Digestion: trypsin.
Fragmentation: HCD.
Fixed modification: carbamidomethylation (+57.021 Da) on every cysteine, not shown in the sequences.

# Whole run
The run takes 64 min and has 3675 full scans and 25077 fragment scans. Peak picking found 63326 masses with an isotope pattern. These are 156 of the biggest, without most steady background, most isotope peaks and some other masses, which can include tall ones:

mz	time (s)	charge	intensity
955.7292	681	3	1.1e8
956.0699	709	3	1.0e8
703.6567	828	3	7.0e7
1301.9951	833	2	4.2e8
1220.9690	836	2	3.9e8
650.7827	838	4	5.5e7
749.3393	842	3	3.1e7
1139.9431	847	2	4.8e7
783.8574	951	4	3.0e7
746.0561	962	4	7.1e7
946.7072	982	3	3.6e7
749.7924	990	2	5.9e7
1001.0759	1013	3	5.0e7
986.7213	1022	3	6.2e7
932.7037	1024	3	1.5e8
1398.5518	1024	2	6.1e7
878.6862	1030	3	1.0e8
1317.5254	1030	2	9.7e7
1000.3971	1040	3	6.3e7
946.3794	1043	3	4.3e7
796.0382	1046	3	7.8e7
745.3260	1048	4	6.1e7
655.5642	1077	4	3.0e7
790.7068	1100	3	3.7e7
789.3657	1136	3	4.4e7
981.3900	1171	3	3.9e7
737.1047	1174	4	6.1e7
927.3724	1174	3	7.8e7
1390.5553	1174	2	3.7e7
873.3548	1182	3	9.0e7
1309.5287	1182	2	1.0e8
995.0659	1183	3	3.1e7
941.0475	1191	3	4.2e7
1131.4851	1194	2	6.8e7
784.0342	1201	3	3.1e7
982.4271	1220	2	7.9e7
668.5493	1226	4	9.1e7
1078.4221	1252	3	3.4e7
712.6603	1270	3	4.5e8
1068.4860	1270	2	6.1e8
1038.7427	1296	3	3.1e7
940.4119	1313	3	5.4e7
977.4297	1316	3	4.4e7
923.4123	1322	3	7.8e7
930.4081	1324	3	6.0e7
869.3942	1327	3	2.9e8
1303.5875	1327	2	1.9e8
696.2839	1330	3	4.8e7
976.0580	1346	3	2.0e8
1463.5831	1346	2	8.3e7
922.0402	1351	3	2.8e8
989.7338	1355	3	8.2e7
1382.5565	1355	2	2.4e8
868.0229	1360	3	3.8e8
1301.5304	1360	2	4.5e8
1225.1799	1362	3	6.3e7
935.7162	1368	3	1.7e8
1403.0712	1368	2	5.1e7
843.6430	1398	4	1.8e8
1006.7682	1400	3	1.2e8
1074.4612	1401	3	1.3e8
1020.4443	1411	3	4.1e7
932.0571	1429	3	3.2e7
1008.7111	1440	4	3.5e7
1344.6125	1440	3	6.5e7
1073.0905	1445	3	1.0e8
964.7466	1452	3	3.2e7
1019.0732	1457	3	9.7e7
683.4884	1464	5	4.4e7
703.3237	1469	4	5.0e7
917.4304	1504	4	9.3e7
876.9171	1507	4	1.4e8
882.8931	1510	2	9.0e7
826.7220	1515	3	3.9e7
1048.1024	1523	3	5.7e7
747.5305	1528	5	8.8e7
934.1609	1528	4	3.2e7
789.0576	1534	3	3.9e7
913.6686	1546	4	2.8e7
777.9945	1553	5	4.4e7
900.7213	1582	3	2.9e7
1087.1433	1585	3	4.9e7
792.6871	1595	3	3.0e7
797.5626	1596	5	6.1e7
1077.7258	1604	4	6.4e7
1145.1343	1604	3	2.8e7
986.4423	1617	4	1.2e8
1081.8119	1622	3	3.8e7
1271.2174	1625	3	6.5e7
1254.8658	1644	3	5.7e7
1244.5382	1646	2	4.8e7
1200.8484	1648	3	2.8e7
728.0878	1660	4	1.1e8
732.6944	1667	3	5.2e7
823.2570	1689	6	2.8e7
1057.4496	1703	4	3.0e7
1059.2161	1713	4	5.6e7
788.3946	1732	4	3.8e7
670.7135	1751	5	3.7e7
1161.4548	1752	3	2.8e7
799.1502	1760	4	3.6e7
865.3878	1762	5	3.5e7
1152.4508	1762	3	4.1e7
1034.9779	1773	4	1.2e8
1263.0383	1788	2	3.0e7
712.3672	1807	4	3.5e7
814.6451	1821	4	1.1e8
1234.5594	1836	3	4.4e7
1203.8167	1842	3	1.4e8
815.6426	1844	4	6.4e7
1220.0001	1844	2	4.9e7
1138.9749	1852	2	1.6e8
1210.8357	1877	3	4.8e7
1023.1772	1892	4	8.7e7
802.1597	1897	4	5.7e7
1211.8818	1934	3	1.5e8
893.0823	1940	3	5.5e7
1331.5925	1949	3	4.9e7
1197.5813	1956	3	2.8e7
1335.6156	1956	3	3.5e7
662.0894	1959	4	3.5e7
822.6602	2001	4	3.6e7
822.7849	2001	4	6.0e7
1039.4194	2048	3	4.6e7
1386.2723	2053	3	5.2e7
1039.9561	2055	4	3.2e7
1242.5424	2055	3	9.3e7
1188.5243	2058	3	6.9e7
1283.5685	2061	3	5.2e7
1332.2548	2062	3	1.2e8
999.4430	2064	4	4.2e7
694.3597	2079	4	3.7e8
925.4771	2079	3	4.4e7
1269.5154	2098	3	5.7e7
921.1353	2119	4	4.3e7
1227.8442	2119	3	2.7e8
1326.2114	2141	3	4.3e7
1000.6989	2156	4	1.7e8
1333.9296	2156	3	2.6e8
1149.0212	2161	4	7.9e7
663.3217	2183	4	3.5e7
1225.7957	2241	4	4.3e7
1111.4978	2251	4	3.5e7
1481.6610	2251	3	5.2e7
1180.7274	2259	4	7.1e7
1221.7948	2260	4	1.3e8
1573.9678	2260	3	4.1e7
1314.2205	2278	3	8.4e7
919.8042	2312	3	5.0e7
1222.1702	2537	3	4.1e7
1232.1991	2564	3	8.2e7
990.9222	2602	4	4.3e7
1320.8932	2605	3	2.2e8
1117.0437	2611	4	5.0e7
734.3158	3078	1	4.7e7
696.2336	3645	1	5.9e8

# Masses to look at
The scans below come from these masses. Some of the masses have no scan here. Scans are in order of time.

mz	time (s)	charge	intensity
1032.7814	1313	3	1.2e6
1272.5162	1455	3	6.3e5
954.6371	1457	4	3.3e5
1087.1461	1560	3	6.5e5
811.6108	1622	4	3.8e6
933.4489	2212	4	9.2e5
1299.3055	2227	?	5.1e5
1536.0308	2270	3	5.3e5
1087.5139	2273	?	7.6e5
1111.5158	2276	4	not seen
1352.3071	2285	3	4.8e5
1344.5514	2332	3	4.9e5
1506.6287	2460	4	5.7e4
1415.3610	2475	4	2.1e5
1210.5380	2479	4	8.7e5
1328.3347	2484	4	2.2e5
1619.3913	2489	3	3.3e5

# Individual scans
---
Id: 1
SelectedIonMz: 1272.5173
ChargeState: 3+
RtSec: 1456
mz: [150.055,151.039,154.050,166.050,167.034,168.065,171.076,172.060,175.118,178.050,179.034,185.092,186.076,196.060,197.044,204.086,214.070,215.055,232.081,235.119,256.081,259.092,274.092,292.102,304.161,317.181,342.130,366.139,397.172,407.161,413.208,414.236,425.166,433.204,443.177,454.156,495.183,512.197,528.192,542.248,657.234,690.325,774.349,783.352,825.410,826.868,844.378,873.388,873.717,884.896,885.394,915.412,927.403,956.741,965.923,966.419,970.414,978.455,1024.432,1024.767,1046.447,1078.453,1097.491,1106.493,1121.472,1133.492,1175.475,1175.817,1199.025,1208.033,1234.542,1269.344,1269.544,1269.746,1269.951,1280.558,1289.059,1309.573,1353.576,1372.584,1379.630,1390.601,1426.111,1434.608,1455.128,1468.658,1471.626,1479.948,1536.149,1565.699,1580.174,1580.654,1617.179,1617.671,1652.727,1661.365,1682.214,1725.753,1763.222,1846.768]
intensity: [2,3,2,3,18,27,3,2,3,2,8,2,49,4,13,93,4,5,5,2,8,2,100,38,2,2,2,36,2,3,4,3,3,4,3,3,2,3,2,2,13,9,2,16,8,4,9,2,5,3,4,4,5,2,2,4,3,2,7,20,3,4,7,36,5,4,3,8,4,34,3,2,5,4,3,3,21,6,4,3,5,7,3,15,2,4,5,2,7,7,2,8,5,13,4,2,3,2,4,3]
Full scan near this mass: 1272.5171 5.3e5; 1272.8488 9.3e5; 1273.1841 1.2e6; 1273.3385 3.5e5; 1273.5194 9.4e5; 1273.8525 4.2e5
Fragment ions:
175.118 → y(1) +R
304.161 → y(2) +E
433.204 → y(3) +E
844.378 → y(7)
915.412 → y(8) +A
1046.447 → y(9) +M
1133.492 → y(10) +S
1234.542 → y(11) +T
1468.658 → y(13) +PH
1565.699 → y(14) +P
783.352 → y(14)^2+
1652.727 → y(15) +S
826.868 → y(15)^2+
259.092 → b(2) +EE
978.455 → b(9)
1353.576 → y(12)-H2O
774.349 → y(14)-H2O^2+
342.130 → b(3)-H2O
443.177 → b(4)-H2O
542.248 → b(5)-H2O
168.065 → HexNAc-2H2O oxonium
186.076 → HexNAc-H2O oxonium
204.086 → HexNAc oxonium
274.092 → NeuAc-H2O oxonium
292.102 → NeuAc oxonium
366.139 → HexHexNAc oxonium
528.192 → Hex2HexNAc oxonium
657.234 → HexHexNAcNeuAc oxonium
1106.493 → Y0^2+
1208.033 → Y1^2+
185.092 → internal-SP
235.119 → internal-PH
Shortlist: {"EETTVSPPHTSMAPAQDEER with O-linked sugar of composition HexNAc2Hex2NeuAc3 (+1603.551 Da) (unlocalised)": "90%"}

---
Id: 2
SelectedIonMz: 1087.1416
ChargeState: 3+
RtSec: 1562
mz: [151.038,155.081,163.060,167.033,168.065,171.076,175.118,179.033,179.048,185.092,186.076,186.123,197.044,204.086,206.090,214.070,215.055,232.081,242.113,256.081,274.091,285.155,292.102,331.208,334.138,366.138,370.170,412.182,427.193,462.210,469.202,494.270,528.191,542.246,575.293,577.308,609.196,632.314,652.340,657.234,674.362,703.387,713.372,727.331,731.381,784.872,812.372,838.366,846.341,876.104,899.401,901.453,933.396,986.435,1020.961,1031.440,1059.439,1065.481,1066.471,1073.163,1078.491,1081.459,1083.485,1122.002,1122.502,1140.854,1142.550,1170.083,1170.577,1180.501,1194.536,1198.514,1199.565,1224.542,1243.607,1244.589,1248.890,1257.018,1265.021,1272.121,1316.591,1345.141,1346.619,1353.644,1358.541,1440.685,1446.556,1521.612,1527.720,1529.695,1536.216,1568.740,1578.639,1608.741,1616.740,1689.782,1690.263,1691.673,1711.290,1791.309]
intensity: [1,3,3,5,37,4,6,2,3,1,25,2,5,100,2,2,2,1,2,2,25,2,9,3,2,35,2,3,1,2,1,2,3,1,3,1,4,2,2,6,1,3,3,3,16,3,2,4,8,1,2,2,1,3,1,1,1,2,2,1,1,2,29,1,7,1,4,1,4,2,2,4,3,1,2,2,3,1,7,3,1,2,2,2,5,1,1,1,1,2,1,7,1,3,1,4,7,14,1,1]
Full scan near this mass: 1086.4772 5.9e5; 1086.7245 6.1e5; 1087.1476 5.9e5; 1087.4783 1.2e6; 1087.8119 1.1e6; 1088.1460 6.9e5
Fragment ions:
175.118 → y(1) +R
331.208 → y(3) +GV
494.270 → y(4) +Y
652.340 → y(6) +SA
812.372 → y(7) +C
899.401 → y(8) +S
986.435 → y(9) +S
1083.485 → y(10) +P
542.246 → y(10)^2+
1198.514 → y(11) +D
1358.541 → y(12) +C
1521.612 → y(13) +Y
1578.639 → y(14) +G
1691.673 → y(15) +P(ox)
846.341 → y(15)^2+
1059.439 → y(20)^2+
1265.021 → y(24)^2+
155.081 → b(2) +GP
462.210 → b(5) +P(ox)GH
575.293 → b(6) +L
632.314 → b(7) +G
731.381 → b(8) +V
901.453 → b(10) +P(ox)G
1142.550 → b(12) +P(ox)Q
1440.685 → b(16)
1568.740 → b(17) +Q
784.872 → b(17)^2+
1065.481 → y(10)-H2O
1180.501 → y(11)-H2O
713.372 → b(8)-H2O
703.387 → a(8)
1081.459 → precursor-NH3^3+
242.113 → internal-GPS
334.138 → internal-P(ox)GY
370.170 → internal-QGPS
412.182 → internal-P(ox)GP(ox)Q
469.202 → internal-P(ox)GP(ox)QG
577.308 → internal-P(ox)GHLGV
609.196 → internal-P(ox)GYCD
Shortlist: {"GPP(ox)GHLGVP(ox)GP(ox)QGPSGQP(ox)GYCDPSSCSAYGVR": "70%"}

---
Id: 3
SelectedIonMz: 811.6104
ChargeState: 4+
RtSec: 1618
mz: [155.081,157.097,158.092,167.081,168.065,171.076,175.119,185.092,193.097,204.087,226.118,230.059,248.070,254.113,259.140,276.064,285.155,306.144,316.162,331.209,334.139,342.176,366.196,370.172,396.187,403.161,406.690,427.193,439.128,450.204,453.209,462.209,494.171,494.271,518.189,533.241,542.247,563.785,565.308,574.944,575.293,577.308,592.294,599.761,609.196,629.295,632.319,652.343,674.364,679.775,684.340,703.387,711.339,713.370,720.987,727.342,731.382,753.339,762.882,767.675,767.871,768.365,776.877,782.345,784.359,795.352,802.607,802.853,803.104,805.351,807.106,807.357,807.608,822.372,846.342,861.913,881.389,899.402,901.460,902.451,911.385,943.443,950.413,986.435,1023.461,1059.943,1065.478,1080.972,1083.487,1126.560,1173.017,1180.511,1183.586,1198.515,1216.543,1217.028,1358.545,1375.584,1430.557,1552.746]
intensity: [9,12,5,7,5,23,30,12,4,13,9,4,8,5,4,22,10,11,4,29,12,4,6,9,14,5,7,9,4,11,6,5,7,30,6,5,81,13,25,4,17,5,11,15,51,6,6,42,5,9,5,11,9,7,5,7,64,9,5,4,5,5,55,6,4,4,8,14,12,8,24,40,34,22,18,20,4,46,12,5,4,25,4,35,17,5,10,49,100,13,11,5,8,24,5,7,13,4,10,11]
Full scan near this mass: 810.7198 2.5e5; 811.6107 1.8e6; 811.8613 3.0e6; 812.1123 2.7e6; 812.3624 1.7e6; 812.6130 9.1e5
Fragment ions:
175.119 → y(1) +R
331.209 → y(3) +GV
494.271 → y(4) +Y
565.308 → y(5) +A
652.343 → y(6) +S
406.690 → y(7)^2+ +C
899.402 → y(8) +S
450.204 → y(8)^2+
986.435 → y(9) +S
1083.487 → y(10) +P
542.247 → y(10)^2+
1198.515 → y(11) +D
599.761 → y(11)^2+
1358.545 → y(12) +C
679.775 → y(12)^2+
846.342 → y(15)^2+ +P(ox)GY
155.081 → b(2) +GP
462.209 → b(5) +P(ox)GH
575.293 → b(6) +L
632.319 → b(7) +G
731.382 → b(8) +V
366.196 → b(8)^2+
901.460 → b(10) +P(ox)G
1126.560 → b(12) +PQ
563.785 → b(12)^2+
1183.586 → b(13) +G
592.294 → b(13)^2+
684.340 → b(15)^2+ +PS
1552.746 → b(17) +GQ
776.877 → b(17)^2+
861.913 → b(19)^2+ +P(ox)G
943.443 → b(20)^2+ +Y
1023.461 → b(21)^2+ +C
1080.972 → b(22)^2+ +D
1173.017 → b(24)^2+ +PS
1375.584 → b(28)^2+
158.092 → y(1)-NH3
881.389 → y(8)-H2O
1065.478 → y(10)-H2O
533.241 → y(10)-H2O^2+
1180.511 → y(11)-H2O
713.370 → b(8)-H2O
767.871 → b(17)-H2O^2+
768.365 → b(17)-NH3^2+
703.387 → a(8)
807.106 → precursor-H2O^4+
807.357 → precursor-NH3^4+
157.097 → internal-GV
167.081 → internal-PS-H2O
171.076 → internal-P(ox)G
185.092 → internal-PS
226.118 → internal-PQ
230.059 → internal-SC-H2O
248.070 → internal-SC
276.064 → internal-CD
334.139 → internal-P(ox)GY
370.172 → internal-QGPS
396.187 → internal-P(ox)GPQ
439.128 → internal-YCD
453.209 → internal-P(ox)GPQG
494.171 → internal-P(ox)GYC
577.308 → internal-P(ox)GHLGV
609.196 → internal-P(ox)GYCD
807.608 → precursor-NH3^4+ 13C
Shortlist: {"GPP(ox)GHLGVP(ox)GPQGPSGQP(ox)GYCDPSSCSAYGVR": "65%", "GP(ox)PGHLGVP(ox)GPQGPSGQP(ox)GYCDPSSCSAYGVR": "10%"}
The fragments leave the site open.

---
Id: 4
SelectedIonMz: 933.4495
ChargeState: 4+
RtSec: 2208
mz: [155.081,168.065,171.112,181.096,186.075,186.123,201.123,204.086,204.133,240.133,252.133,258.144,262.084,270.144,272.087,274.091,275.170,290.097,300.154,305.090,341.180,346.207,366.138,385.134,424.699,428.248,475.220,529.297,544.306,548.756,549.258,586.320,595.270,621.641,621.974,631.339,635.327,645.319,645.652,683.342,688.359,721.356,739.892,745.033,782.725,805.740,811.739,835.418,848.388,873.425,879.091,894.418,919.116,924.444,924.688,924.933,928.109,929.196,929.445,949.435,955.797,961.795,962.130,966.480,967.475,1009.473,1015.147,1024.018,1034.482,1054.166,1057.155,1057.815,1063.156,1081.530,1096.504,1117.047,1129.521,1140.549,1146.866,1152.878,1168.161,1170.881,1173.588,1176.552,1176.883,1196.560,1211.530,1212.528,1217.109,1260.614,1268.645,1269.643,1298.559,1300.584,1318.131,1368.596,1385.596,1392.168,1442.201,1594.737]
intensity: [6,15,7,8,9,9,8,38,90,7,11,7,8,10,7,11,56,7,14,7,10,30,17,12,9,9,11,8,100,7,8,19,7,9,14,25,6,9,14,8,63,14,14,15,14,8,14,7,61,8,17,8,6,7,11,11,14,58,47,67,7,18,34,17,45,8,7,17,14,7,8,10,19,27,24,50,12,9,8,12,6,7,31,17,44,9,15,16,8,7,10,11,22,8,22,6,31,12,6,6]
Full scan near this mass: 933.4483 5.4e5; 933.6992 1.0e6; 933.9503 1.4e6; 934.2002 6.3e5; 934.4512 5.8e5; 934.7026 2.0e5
Fragment ions:
204.133 → y(2) +GK
275.170 → y(3) +A
346.207 → y(4) +A
544.306 → y(6) +PT
631.339 → y(7) +S
688.359 → y(8) +G
848.388 → y(9) +C
424.699 → y(9)^2+
949.435 → y(10) +T
475.220 → y(10)^2+
1096.504 → y(11) +F
548.756 → y(11)^2+
1211.530 → y(12) +D
1298.559 → y(13) +S
1385.596 → y(14) +S
258.144 → b(2) +KE
428.248 → b(4) +GI
529.297 → b(5) +T
586.320 → b(6) +G
966.480 → b(10)
1140.549 → b(12) +SS
1268.645 → b(13) +K
739.892 → b(15)^2+ +PI
621.641 → b(19)^3+
967.475 → b(20)^2+ +A
645.319 → b(20)^3+
1024.018 → b(21)^2+ +I
1081.530 → b(22)^2+ +D
721.356 → b(22)^3+
1117.047 → b(23)^2+ +A
745.033 → b(23)^3+
1173.588 → b(24)^2+ +L
782.725 → b(24)^3+
1217.109 → b(25)^2+ +S
811.739 → b(25)^3+
1260.614 → b(26)^2+ +S
1318.131 → b(27)^2+ +D
879.091 → b(27)^3+
928.109 → b(28)^3+ +F
1442.201 → b(29)^2+ +T
961.795 → b(29)^3+
1015.147 → b(30)^3+ +C
1063.156 → b(32)^3+ +GS
1152.878 → b(35)^3+ +PTA
1176.552 → b(36)^3+ +A
186.123 → y(2)-H2O
240.133 → b(2)-H2O
929.196 → precursor-NH3^4+
155.081 → internal-GP
171.112 → internal-GI
201.123 → internal-LS
252.133 → internal-GPP
262.084 → internal-TC
270.144 → internal-PTA
272.087 → internal-DSS-H2O
290.097 → internal-DSS
300.154 → internal-EGI
305.090 → internal-CGS
341.180 → internal-PTAA
385.134 → internal-GPDD
595.270 → internal-PIGPDD
549.258 → y(11)^2+ 13C
621.974 → b(19)^3+ 13C
645.652 → b(20)^3+ 13C
929.445 → precursor-NH3^4+ 13C
962.130 → b(29)^3+ 13C
1176.883 → b(36)^3+ 13C
1212.528 → y(12) 13C
1269.643 → b(13) 13C
Shortlist: {"KEGITGPPADSSKPIGPDDAIDALSSDFTCGSPTAAGK": "99%"}

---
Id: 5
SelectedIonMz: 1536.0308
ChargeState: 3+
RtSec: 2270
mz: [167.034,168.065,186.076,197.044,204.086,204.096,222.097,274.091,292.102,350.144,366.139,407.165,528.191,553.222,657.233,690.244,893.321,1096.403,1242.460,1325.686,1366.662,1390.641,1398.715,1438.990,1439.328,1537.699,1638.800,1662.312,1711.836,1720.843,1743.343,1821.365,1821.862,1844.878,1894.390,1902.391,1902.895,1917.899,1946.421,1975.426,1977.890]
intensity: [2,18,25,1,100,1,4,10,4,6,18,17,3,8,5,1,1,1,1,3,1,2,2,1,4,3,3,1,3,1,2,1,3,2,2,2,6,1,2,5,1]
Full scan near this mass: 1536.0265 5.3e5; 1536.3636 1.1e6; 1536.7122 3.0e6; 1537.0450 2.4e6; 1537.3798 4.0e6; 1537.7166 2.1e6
Fragment ions: none made
Shortlist: no reliable match

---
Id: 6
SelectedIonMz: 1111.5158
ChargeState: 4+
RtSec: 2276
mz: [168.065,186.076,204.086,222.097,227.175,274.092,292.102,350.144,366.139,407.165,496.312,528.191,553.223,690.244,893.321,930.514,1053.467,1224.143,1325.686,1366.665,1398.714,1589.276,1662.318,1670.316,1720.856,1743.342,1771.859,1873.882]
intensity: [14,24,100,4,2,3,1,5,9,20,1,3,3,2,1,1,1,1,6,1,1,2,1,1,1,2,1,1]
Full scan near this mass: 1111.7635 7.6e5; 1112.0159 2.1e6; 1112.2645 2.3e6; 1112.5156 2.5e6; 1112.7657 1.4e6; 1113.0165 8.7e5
Fragment ions: none made
Shortlist: no reliable match

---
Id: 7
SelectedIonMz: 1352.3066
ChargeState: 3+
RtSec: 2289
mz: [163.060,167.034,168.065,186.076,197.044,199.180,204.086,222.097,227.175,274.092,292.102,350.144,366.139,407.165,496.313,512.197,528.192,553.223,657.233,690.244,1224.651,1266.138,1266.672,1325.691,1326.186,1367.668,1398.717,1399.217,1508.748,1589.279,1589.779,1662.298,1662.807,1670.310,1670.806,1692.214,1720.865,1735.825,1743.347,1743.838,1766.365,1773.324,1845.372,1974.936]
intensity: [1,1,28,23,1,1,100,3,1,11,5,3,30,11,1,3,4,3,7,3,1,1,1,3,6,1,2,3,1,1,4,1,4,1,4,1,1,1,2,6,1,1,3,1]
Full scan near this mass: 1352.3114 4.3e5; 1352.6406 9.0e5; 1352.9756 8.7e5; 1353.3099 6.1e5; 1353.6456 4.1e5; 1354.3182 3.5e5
Fragment ions: none made
Shortlist: no reliable match

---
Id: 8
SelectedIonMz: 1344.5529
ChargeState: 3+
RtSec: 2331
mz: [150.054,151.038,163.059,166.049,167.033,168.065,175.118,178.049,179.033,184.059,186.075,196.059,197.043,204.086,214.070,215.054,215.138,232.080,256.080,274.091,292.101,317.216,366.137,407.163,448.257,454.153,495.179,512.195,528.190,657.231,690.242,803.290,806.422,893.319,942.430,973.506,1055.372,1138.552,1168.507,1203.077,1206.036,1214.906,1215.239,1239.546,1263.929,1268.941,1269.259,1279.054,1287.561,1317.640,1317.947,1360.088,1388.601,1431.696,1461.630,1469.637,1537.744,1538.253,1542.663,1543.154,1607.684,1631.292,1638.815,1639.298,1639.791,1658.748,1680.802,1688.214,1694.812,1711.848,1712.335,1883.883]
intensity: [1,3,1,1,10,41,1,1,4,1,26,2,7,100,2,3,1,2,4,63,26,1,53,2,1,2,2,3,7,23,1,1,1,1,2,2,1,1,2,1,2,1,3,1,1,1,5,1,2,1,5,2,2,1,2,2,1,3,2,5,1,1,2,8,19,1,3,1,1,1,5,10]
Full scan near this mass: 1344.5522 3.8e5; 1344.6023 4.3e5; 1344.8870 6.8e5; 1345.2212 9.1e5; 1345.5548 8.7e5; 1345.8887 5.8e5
Fragment ions:
317.216 → y(3) +GIK
448.257 → y(4) +M
806.422 → y(7) +NML
1168.507 → y(10) +SCD
1239.546 → y(11) +A
215.138 → b(2) +TL
168.065 → HexNAc-2H2O oxonium
186.075 → HexNAc-H2O oxonium
204.086 → HexNAc oxonium
274.091 → NeuAc-H2O oxonium
292.101 → NeuAc oxonium
366.137 → HexHexNAc oxonium
512.195 → HexHexNAcFuc oxonium
528.190 → Hex2HexNAc oxonium
657.231 → HexHexNAcNeuAc oxonium
1206.036 → Y4^2+
1680.802 → Y0
1883.883 → Y1
Shortlist: {"TLLN(HexNAc4Hex5Fuc1NeuAc2)ASCDNMLMGIK": "90%"}

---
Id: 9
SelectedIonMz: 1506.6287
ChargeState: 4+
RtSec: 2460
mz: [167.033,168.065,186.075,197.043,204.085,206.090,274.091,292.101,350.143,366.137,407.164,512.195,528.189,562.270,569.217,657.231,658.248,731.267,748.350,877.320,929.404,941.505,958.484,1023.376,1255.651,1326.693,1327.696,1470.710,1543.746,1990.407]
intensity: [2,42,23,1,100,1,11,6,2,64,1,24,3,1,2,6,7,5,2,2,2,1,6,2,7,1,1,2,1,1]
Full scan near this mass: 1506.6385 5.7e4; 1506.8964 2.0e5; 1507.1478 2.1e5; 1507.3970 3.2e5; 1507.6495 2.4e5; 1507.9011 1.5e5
Fragment ions:
562.270 → y(5)
748.350 → y(6) +W
958.484 → y(8) +PI
1255.651 → y(11) +PSI
1326.693 → y(12) +A
929.404 → b(8)
168.065 → HexNAc-2H2O oxonium
186.075 → HexNAc-H2O oxonium
204.085 → HexNAc oxonium
274.091 → NeuAc-H2O oxonium
292.101 → NeuAc oxonium
366.137 → HexHexNAc oxonium
512.195 → HexHexNAcFuc oxonium
528.189 → Hex2HexNAc oxonium
657.231 → HexHexNAcNeuAc oxonium
1470.710 → Y1^2+
1543.746 → Y1+Fuc^2+
1327.696 → y(12) 13C
Shortlist: {"NPNNDQVFPN(HexNAc7Hex7Fuc1NeuAc2)GTLAPSIPIWGGSWR via the M+2 peak": "90%"}

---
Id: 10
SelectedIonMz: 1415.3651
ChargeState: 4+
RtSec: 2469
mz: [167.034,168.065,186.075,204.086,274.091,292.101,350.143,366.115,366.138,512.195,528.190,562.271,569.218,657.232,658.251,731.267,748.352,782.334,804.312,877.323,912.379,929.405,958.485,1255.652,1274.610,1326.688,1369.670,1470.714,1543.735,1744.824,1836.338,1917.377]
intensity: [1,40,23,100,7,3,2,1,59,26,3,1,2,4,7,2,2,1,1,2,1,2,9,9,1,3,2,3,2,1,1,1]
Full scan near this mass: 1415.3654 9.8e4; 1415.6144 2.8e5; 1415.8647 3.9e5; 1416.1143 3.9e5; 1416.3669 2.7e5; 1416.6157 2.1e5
Fragment ions:
562.271 → y(5)
748.352 → y(6) +W
958.485 → y(8) +PI
1255.652 → y(11) +PSI
1326.688 → y(12) +A
782.334 → b(7)
929.405 → b(8) +F
912.379 → b(8)-NH3
168.065 → HexNAc-2H2O oxonium
186.075 → HexNAc-H2O oxonium
204.086 → HexNAc oxonium
274.091 → NeuAc-H2O oxonium
292.101 → NeuAc oxonium
366.138 → HexHexNAc oxonium
512.195 → HexHexNAcFuc oxonium
528.190 → Hex2HexNAc oxonium
657.232 → HexHexNAcNeuAc oxonium
1470.714 → Y1^2+
1543.735 → Y1+Fuc^2+
Shortlist: {"NPNNDQVFPNGTLAPSIPIWGGSWR, glycosylated (about 2920 Da of glycan, composition uncertain), taking the precursor as the M+1 isotope peak": "90%"}

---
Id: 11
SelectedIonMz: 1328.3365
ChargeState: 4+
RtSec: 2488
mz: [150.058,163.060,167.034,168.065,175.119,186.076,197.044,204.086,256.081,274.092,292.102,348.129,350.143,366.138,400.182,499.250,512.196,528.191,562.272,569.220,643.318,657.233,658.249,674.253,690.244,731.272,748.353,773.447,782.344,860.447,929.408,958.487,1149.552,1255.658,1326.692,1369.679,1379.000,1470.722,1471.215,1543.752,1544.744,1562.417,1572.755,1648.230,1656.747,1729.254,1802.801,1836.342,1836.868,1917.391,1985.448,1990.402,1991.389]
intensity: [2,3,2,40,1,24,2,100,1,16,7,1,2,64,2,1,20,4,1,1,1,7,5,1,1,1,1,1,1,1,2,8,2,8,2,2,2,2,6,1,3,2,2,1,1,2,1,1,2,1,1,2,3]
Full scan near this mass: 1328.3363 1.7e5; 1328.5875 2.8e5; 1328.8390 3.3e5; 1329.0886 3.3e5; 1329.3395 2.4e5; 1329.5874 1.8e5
Fragment ions:
175.119 → y(1) +R
562.272 → y(5)
748.353 → y(6) +W
958.487 → y(8) +PI
1255.658 → y(11) +PSI
1326.692 → y(12) +A
782.344 → b(7)
929.408 → b(8) +F
168.065 → HexNAc-2H2O oxonium
186.076 → HexNAc-H2O oxonium
204.086 → HexNAc oxonium
274.092 → NeuAc-H2O oxonium
292.102 → NeuAc oxonium
366.138 → HexHexNAc oxonium
512.196 → HexHexNAcFuc oxonium
528.191 → Hex2HexNAc oxonium
657.233 → HexHexNAcNeuAc oxonium
1470.722 → Y1^2+
1543.752 → Y1+Fuc^2+
1471.215 → Y1^2+ 13C
Shortlist: {"NPNNDQVFPNGTLAPSIPIWGGSWR plus an N-glycan near 2571 Da; its composition is open, taking the precursor as the M+2 isotope peak": "90%"}

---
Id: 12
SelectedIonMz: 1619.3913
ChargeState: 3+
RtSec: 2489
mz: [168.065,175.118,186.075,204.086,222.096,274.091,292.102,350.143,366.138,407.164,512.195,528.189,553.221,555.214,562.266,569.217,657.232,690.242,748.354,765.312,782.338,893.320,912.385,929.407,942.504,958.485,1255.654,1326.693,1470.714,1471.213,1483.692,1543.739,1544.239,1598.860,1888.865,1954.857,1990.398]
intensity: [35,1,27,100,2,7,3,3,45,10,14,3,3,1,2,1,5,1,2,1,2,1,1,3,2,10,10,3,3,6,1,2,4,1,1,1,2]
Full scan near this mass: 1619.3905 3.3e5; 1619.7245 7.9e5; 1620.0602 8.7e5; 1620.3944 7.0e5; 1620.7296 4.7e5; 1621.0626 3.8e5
Fragment ions:
175.118 → y(1) +R
562.266 → y(5)
748.354 → y(6) +W
958.485 → y(8) +PI
1255.654 → y(11) +PSI
1326.693 → y(12) +A
555.214 → b(5)
782.338 → b(7) +QV
929.407 → b(8) +F
765.312 → b(7)-NH3
912.385 → b(8)-NH3
168.065 → HexNAc-2H2O oxonium
186.075 → HexNAc-H2O oxonium
204.086 → HexNAc oxonium
366.138 → HexHexNAc oxonium
512.195 → HexHexNAcFuc oxonium
528.189 → Hex2HexNAc oxonium
1470.714 → Y1^2+
1543.739 → Y1+Fuc^2+
1471.213 → Y1^2+ 13C
1544.239 → Y1+Fuc^2+ 13C
Shortlist: {"NPNNDQVFPNGTLAPSIPIWGGSWR with an N-glycan of about 2118 Da, composition not settled, taking the precursor as the M+1 isotope peak": "90%"}

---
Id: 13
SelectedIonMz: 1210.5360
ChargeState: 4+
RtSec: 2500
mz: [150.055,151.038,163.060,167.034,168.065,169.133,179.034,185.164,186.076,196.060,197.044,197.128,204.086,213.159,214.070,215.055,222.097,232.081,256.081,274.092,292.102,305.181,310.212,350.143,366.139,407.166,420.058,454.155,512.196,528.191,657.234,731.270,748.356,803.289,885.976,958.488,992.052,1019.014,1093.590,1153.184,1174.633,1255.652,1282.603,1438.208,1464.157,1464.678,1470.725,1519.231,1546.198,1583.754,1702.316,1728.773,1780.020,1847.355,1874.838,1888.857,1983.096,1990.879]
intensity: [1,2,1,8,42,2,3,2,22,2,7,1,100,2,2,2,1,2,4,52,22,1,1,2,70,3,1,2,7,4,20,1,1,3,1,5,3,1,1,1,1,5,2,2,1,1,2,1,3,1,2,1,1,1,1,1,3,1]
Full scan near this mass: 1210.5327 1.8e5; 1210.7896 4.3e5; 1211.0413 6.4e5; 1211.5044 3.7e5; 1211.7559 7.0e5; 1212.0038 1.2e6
Fragment ions: none made
Shortlist: no reliable match

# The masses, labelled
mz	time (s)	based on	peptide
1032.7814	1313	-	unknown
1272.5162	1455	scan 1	EETTVSPPHTSMAPAQDEER with O-linked sugar of composition HexNAc2Hex2NeuAc3 (+1603.551 Da) (unlocalised)
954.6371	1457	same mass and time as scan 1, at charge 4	EETTVSPPHTSMAPAQDEER + O-linked sugar of composition HexNAc2Hex2NeuAc3 (+1603.551 Da) (site open)
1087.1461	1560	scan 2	GPP(ox)GHLGVP(ox)GP(ox)QGPSGQP(ox)GYCDPSSCSAYGVR (uncertain)
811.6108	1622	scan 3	GPP(ox)GHLGVP(ox)GPQGPSGQP(ox)GYCDPSSCSAYGVR (uncertain)
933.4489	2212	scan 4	KEGITGPPADSSKPIGPDDAIDALSSDFTCGSPTAAGK
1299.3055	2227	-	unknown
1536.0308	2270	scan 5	unknown
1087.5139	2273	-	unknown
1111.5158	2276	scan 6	unknown
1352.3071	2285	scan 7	unknown
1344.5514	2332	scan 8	TLLN(HexNAc4Hex5Fuc1NeuAc2)ASCDNMLMGIK
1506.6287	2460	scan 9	NPNNDQVFPN(HexNAc7Hex7Fuc1NeuAc2)GTLAPSIPIWGGSWR via the M+2 peak
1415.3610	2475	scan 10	NPNNDQVFPNGTLAPSIPIWGGSWR, glycosylated (about 2920 Da of glycan, composition uncertain), taking the precursor as the M+1 isotope peak
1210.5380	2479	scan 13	unknown
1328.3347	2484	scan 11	NPNNDQVFPNGTLAPSIPIWGGSWR carrying about 2571 Da of N-glycan of unsettled composition, taking the precursor as the M+2 isotope peak
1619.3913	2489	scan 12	NPNNDQVFPNGTLAPSIPIWGGSWR plus an N-glycan near 2118 Da; its composition is open, taking the precursor as the M+1 isotope peak